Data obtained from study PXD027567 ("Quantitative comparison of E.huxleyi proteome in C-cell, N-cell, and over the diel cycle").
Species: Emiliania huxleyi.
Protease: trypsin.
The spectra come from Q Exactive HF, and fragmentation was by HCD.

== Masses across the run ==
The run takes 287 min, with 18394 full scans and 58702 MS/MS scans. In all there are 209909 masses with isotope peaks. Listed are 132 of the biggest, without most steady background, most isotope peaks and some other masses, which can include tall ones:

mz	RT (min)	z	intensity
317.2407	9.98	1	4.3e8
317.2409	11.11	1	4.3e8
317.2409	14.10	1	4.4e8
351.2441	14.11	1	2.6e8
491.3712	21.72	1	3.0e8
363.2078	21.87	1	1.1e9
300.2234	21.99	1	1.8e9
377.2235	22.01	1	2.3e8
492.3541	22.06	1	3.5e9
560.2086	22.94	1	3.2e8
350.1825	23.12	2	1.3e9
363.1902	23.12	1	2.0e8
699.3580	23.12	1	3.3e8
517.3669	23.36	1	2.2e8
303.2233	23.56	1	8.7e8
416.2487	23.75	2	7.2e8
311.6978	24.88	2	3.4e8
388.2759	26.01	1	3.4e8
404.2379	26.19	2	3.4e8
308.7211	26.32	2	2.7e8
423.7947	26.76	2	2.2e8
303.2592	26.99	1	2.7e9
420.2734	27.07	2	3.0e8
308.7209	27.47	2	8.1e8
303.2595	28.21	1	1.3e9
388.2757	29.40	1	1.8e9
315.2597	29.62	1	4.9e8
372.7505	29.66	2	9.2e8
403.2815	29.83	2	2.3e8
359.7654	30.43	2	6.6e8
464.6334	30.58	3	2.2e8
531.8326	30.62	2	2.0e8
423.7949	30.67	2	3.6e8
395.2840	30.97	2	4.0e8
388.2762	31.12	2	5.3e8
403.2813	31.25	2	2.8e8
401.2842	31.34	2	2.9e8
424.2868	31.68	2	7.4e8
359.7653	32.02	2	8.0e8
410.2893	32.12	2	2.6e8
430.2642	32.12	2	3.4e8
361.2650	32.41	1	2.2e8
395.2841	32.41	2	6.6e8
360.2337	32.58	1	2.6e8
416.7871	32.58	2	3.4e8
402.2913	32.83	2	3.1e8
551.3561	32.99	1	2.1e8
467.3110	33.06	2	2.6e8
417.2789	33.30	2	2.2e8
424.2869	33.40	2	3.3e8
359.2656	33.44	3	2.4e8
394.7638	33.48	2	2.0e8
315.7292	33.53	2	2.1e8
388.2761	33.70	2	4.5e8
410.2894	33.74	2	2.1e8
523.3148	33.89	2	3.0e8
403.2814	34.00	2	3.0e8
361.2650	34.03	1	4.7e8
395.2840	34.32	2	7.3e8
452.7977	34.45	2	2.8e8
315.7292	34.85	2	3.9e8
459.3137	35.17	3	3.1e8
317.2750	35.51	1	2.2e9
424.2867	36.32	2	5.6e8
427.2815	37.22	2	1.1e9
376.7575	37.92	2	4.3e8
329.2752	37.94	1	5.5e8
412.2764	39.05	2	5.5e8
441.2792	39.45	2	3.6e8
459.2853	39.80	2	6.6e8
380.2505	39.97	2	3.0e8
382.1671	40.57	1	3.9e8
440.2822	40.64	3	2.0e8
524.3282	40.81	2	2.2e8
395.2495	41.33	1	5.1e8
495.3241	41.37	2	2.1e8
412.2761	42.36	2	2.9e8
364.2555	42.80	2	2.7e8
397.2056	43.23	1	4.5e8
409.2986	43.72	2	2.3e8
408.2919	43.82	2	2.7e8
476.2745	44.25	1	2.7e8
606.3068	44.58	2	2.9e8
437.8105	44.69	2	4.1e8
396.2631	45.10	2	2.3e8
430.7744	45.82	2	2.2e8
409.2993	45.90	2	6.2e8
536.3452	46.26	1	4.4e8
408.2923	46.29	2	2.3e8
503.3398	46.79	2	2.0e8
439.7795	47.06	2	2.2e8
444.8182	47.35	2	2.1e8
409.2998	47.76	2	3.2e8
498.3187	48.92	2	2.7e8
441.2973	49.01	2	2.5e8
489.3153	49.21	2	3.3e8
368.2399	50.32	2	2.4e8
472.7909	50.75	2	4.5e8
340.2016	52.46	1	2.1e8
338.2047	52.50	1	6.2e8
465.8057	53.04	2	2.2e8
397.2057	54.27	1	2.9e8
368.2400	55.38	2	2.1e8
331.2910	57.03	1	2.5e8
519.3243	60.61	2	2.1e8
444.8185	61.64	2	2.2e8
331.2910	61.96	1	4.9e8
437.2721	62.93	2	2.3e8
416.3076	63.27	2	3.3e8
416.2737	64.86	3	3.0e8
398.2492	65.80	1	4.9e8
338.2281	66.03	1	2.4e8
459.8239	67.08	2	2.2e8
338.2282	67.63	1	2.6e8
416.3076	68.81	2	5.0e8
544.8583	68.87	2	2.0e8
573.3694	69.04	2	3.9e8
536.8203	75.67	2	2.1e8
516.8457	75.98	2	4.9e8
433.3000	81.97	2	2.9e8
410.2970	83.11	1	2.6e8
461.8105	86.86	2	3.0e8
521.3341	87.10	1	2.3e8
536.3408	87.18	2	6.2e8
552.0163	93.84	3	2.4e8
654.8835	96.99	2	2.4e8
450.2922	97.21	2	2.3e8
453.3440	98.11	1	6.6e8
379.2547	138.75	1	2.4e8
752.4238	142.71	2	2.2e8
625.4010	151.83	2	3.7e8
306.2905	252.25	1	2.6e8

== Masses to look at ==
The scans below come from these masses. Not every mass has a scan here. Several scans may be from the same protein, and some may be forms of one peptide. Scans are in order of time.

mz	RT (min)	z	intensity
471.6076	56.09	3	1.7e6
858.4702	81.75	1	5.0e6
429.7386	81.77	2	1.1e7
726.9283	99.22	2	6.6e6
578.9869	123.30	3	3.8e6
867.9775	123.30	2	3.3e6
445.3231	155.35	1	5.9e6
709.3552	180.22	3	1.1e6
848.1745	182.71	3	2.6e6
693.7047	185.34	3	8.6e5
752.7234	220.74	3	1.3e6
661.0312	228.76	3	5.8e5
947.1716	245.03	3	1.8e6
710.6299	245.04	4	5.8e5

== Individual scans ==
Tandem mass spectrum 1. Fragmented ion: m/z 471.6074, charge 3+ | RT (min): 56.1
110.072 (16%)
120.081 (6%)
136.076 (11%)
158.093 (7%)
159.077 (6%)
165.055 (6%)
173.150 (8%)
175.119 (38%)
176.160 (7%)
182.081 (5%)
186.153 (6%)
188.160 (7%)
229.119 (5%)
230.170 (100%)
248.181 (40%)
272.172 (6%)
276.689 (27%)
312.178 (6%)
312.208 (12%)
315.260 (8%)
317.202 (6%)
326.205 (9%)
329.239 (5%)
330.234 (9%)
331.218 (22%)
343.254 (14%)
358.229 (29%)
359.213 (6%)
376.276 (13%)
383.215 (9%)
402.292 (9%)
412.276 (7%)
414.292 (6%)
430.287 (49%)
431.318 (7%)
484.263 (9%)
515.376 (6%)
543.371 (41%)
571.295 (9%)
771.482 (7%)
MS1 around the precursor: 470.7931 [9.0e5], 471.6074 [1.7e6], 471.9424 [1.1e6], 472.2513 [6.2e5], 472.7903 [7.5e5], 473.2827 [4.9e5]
Fragment matches:
175.119: y1
312.178: y2
383.215: y3
484.263: y4
571.295: y5
331.218: b1
430.287: b2
543.371: b3
771.482: b5
158.093: y1-NH3
412.276: b2-H2O
402.292: a2
515.376: a3
110.072: immonium H
230.170: intact tag
Match: (tmt)-TVLIDASTAHR (0.99)
From: Semialdehyde dehydrogenase NAD-binding domain-containing protein (EHUX00137_LOCUS24353, A0A7S3SPA7)

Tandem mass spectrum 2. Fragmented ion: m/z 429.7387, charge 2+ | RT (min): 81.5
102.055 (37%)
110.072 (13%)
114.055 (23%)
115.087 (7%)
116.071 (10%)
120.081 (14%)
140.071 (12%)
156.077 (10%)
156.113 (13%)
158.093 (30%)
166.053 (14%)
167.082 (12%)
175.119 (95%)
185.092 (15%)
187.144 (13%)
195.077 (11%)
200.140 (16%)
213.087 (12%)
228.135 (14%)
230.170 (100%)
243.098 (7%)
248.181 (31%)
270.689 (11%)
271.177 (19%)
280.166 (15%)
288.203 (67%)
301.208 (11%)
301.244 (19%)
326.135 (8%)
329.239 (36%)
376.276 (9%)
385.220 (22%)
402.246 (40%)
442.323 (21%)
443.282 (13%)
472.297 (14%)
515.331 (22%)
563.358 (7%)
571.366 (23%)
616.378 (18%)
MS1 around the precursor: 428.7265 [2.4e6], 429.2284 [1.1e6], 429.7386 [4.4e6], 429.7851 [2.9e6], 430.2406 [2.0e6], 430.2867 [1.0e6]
Fragment matches:
175.119: y1
288.203: y2
402.246: y3
515.331: y4
616.378: y5
114.055: b1
243.098: b2
158.093: y1-NH3
271.177: y2-NH3
385.220: y3-NH3
326.135: b3-H2O
102.055: immonium E
Match: (ac)-AETLNLR (0.99)
From: Receptor of activated protein kinase C (EHUX00137_LOCUS44267, R1BX73)

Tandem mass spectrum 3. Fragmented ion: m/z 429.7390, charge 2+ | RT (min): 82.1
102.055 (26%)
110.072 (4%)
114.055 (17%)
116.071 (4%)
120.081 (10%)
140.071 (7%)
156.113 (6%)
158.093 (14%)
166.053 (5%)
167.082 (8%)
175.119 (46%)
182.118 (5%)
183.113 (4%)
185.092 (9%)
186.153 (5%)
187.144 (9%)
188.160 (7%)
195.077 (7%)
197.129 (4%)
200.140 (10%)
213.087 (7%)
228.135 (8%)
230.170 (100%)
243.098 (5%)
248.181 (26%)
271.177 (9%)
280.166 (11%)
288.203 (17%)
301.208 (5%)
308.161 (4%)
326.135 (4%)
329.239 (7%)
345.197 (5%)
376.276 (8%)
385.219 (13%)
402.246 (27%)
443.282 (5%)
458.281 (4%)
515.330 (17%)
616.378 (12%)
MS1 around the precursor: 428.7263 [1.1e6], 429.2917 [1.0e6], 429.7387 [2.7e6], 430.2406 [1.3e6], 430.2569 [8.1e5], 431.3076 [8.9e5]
Same precursor as scan 2. Recurring here: scan 2's b1, b2, y1, y2, y3, y4 and y5.
Fragment matches:
175.119: y1
288.203: y2
402.246: y3
515.330: y4
616.378: y5
114.055: b1
243.098: b2
158.093: y1-NH3
271.177: y2-NH3
385.219: y3-NH3
326.135: b3-H2O
102.055: immonium E
Match: (ac)-AETLNLR (0.99)
From: Receptor of activated protein kinase C (EHUX00137_LOCUS44267, R1BX73)

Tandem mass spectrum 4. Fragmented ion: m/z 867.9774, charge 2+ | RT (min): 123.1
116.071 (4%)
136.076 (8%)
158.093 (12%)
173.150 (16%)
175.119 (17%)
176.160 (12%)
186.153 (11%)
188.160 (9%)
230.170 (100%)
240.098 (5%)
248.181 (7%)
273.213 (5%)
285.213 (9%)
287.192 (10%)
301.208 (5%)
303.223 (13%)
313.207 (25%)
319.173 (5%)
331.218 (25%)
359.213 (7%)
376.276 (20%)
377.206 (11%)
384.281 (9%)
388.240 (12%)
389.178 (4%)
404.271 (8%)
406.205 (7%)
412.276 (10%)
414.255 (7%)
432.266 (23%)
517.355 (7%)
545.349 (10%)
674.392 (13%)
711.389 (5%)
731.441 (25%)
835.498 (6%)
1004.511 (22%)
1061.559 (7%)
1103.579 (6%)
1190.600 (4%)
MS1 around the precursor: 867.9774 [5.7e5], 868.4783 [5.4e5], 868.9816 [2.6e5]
Fragment matches:
175.119: y1
319.173: y3
406.205: y4
731.441: y7
1061.559: y10
1190.600: y11
331.218: b1
432.266: b2
545.349: b3
674.392: b4
1004.511: b7
1103.579: b8
158.093: y1-NH3
389.178: y4-NH3
414.255: b2-H2O
303.223: a1
404.271: a2
517.355: a3
230.170: intact tag
Match: (tmt)-TTIEQSDVLLSGSR (0.99)
From: Receptor of activated protein kinase C (EHUX00137_LOCUS44267, R1BX73)

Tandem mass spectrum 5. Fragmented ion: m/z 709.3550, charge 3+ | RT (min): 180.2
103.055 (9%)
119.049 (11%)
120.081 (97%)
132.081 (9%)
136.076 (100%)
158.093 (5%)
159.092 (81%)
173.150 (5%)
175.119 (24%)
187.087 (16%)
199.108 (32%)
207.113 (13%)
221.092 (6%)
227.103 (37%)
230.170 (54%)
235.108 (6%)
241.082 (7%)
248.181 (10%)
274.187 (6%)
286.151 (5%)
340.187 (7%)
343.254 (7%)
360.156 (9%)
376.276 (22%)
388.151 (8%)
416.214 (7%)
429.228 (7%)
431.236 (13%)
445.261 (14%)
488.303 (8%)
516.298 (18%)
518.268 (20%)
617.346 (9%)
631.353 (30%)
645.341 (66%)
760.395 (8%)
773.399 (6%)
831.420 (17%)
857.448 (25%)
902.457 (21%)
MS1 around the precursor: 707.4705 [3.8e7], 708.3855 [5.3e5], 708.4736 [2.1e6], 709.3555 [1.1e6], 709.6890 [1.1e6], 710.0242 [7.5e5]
Fragment matches:
175.119: y1
431.236: y4
518.268: y5
631.353: y6
760.395: y7
857.448: y8
429.228: y8++
445.261: b2
516.298: b3
645.341: b4
831.420: b5
902.457: b6
158.093: y1-NH3
286.151: y2-NH3
488.303: a3
617.346: a4
199.108: PE-CO internal
207.113: AY-CO internal
221.092: YG internal
227.103: PE internal
235.108: AY internal
340.187: PEL internal
120.081: immonium F
136.076: immonium Y
159.092: immonium W
230.170: intact tag
Match: (tmt)-TNAEWAYGFPELSGAQR (0.99)
From: Semialdehyde dehydrogenase NAD-binding domain-containing protein (EHUX00137_LOCUS24353, A0A7S3SPA7)

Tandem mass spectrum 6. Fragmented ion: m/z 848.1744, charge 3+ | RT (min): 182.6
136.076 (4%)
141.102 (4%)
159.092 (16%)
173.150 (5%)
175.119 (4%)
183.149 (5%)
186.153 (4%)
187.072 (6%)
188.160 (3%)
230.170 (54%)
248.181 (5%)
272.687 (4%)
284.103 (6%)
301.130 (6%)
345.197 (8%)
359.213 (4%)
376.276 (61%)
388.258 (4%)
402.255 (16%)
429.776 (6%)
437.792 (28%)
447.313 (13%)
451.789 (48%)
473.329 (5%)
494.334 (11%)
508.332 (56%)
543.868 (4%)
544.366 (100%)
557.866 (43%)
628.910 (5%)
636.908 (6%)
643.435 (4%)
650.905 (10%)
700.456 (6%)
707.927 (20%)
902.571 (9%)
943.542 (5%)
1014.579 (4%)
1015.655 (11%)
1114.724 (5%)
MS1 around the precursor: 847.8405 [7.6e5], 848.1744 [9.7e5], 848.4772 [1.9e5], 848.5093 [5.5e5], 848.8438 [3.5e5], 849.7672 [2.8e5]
Fragment matches:
376.276: y1
447.313: y2
544.366: y3
272.687: y3++
643.435: y4
700.456: y5
943.542: y8
1014.579: y9
345.197: b1
402.255: b3++
902.571: b4
451.789: b4++
1015.655: b5
508.332: b5++
1114.724: b6
557.866: b6++
650.905: b7++
707.927: b8++
187.072: GE internal
301.130: WN internal
159.092: immonium W
230.170: intact tag
Match: (tmt)-DK(tmt)TVIVWNLAGGEGVPAK(tmt) selected as M+1 (0.99)
From: Receptor of activated protein kinase C (EHUX00137_LOCUS44267, R1BX73)

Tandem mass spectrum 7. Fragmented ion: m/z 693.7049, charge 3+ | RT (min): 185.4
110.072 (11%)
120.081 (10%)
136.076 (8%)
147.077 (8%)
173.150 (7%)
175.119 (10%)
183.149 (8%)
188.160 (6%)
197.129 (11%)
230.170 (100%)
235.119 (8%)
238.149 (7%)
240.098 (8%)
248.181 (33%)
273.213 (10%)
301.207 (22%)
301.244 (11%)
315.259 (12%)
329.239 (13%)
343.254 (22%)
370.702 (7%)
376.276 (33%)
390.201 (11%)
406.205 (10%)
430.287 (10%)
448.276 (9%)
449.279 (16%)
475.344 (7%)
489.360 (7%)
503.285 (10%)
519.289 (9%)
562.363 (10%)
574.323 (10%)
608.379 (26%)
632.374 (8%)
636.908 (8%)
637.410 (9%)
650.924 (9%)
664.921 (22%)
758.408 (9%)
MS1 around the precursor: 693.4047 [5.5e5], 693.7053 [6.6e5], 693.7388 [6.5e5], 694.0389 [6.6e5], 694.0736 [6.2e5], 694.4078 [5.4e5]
Fragment matches:
175.119: y1
406.205: y4
519.289: y5
632.374: y6
390.201: b1
503.285: b2
574.323: b3
758.408: b5-H2O
230.170: intact tag
Match: (tmt)-C(cam)IATTIEQSDVLLSGSR (0.90)
From: Receptor of activated protein kinase C (EHUX00137_LOCUS44267, R1BX73)

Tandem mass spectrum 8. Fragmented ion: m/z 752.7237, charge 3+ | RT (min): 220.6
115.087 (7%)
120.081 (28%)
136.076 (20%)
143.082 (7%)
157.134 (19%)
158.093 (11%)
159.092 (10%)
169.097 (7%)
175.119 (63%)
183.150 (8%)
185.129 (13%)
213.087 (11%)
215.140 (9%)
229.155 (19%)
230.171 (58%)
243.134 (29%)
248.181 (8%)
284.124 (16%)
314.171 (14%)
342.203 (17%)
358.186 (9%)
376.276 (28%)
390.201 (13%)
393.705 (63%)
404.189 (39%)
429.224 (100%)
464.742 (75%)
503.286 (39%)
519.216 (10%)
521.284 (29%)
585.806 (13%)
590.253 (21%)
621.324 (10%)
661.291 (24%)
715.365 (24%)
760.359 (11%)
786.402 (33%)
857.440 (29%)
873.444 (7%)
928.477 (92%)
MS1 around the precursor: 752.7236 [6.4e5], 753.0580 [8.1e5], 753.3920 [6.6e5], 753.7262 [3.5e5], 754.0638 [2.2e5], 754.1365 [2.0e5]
Fragment matches:
175.119: y1
404.189: y3
519.216: y4
590.253: y5
661.291: y6
760.359: y7
873.444: y8
390.201: b1
503.286: b2
715.365: b4
786.402: b5
857.440: b6
928.477: b7
158.093: y1-NH3
284.124: PDA internal
314.171: AIE internal
230.171: intact tag
Match: (tmt)-C(cam)LPDAAAIEAAALVAADNDR (0.99)
From: Semialdehyde dehydrogenase NAD-binding domain-containing protein (EHUX00137_LOCUS24353, A0A7S3SPA7)

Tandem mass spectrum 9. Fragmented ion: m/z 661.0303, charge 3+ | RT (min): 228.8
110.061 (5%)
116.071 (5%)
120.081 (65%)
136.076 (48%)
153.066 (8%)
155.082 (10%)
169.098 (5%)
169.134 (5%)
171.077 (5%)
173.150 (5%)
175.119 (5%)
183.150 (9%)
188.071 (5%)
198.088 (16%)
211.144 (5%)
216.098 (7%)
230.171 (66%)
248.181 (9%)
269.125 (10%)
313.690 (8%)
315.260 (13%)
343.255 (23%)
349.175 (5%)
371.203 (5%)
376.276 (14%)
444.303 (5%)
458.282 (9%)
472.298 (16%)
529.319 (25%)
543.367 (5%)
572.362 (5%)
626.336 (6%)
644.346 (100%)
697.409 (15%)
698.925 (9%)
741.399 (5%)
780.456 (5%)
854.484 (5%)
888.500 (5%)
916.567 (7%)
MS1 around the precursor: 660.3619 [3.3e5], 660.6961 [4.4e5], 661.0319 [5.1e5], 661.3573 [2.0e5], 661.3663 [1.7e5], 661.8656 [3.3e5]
Fragment matches: nothing assigned
Match: not identified

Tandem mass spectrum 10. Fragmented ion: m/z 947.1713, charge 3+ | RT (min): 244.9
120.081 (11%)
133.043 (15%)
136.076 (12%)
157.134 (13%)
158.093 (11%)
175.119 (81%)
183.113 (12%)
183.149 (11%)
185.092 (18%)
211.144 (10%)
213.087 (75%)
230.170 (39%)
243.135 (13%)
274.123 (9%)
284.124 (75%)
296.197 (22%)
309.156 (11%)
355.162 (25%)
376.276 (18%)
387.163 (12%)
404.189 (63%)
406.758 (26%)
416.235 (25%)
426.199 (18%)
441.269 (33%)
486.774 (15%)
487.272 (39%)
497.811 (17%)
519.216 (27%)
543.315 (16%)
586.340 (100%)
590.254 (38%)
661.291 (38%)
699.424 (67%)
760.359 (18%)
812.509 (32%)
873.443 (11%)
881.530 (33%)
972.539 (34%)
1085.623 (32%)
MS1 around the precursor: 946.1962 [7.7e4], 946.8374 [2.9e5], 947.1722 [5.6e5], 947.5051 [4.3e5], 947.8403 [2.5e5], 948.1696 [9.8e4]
Fragment matches:
175.119: y1
404.189: y3
519.216: y4
590.254: y5
661.291: y6
760.359: y7
873.443: y8
416.235: b2
487.272: b3
586.340: b4
699.424: b5
812.509: b6
972.539: b7
1085.623: b8
158.093: y1-NH3
387.163: y3-NH3
183.149: LP-CO internal
185.092: PD-CO internal
211.144: LP internal
213.087: PD internal
243.135: IE internal
274.123: LC(cam) internal
284.124: PDA internal
355.162: PDAA internal
426.199: PDAAA internal
133.043: immonium C(cam)
230.170: intact tag
Match: (tmt)-ADAVILC(cam)LPDAAAIEAAALVAADNDR selected as M+1 (0.99)
From: Semialdehyde dehydrogenase NAD-binding domain-containing protein (EHUX00137_LOCUS24353, A0A7S3SPA7)

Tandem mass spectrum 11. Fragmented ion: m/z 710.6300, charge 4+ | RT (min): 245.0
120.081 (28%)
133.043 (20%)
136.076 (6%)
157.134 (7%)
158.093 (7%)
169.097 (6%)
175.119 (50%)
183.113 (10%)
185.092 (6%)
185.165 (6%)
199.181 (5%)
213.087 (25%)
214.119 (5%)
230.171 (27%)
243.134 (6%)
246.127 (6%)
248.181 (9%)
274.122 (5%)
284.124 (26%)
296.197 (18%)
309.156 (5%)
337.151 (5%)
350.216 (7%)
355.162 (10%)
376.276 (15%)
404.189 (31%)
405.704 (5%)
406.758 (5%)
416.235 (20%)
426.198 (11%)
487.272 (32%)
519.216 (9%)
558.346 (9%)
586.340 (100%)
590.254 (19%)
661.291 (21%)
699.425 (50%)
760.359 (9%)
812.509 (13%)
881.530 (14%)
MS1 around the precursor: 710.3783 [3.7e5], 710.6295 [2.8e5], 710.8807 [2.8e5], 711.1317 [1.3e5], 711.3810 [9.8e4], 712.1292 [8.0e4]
Fragment matches:
175.119: y1
404.189: y3
519.216: y4
590.254: y5
661.291: y6
760.359: y7
416.235: b2
487.272: b3
586.340: b4
699.425: b5
812.509: b6
158.093: y1-NH3
558.346: a4
185.092: PD-CO internal
213.087: PD internal
214.119: AAA internal
243.134: IE internal
246.127: LC(cam)-CO internal
274.122: LC(cam) internal
284.124: PDA internal
355.162: PDAA internal
426.198: PDAAA internal
133.043: immonium C(cam)
230.171: intact tag
Match: (tmt)-ADAVILC(cam)LPDAAAIEAAALVAADNDR selected as M+1 (0.90)
From: Semialdehyde dehydrogenase NAD-binding domain-containing protein (EHUX00137_LOCUS24353, A0A7S3SPA7)

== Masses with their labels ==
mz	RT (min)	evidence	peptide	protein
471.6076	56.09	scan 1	(tmt)-TVLIDASTAHR	Semialdehyde dehydrogenase NAD-binding domain-containing protein (A0A7S3SPA7)
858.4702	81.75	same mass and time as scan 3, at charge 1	(ac)-AETLNLR	Receptor of activated protein kinase C (R1BX73)
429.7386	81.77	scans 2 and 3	(ac)-AETLNLR	Receptor of activated protein kinase C (R1BX73)
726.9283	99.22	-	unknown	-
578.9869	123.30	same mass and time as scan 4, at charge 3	(tmt)-TTIEQSDVLLSGSR	Receptor of activated protein kinase C (R1BX73)
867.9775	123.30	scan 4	(tmt)-TTIEQSDVLLSGSR	Receptor of activated protein kinase C (R1BX73)
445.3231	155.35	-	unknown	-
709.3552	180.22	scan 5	(tmt)-TNAEWAYGFPELSGAQR	Semialdehyde dehydrogenase NAD-binding domain-containing protein (A0A7S3SPA7)
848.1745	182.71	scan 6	(tmt)-DK(tmt)TVIVWNLAGGEGVPAK(tmt) selected as M+1	Receptor of activated protein kinase C (R1BX73)
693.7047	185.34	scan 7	(tmt)-C(cam)IATTIEQSDVLLSGSR	Receptor of activated protein kinase C (R1BX73)
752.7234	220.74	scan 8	(tmt)-C(cam)LPDAAAIEAAALVAADNDR	Semialdehyde dehydrogenase NAD-binding domain-containing protein (A0A7S3SPA7)
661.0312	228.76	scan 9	unknown	-
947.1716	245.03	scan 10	(tmt)-ADAVILC(cam)LPDAAAIEAAALVAADNDR selected as M+1	Semialdehyde dehydrogenase NAD-binding domain-containing protein (A0A7S3SPA7)
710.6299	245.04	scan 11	(tmt)-ADAVILC(cam)LPDAAAIEAAALVAADNDR selected as M+1	Semialdehyde dehydrogenase NAD-binding domain-containing protein (A0A7S3SPA7)

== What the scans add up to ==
- Scans 1, 5, 8, 10 and 11: 4 peptides of Semialdehyde dehydrogenase NAD-binding domain-containing protein (EHUX00137_LOCUS24353, A0A7S3SPA7). These scans cover residues 94-147 of its 370 residues.
- Scans 2, 3, 4, 6 and 7: 4 peptides of Receptor of activated protein kinase C (EHUX00137_LOCUS44267, R1BX73). These scans cover residues 2-8 and 20-54 of its 313 residues.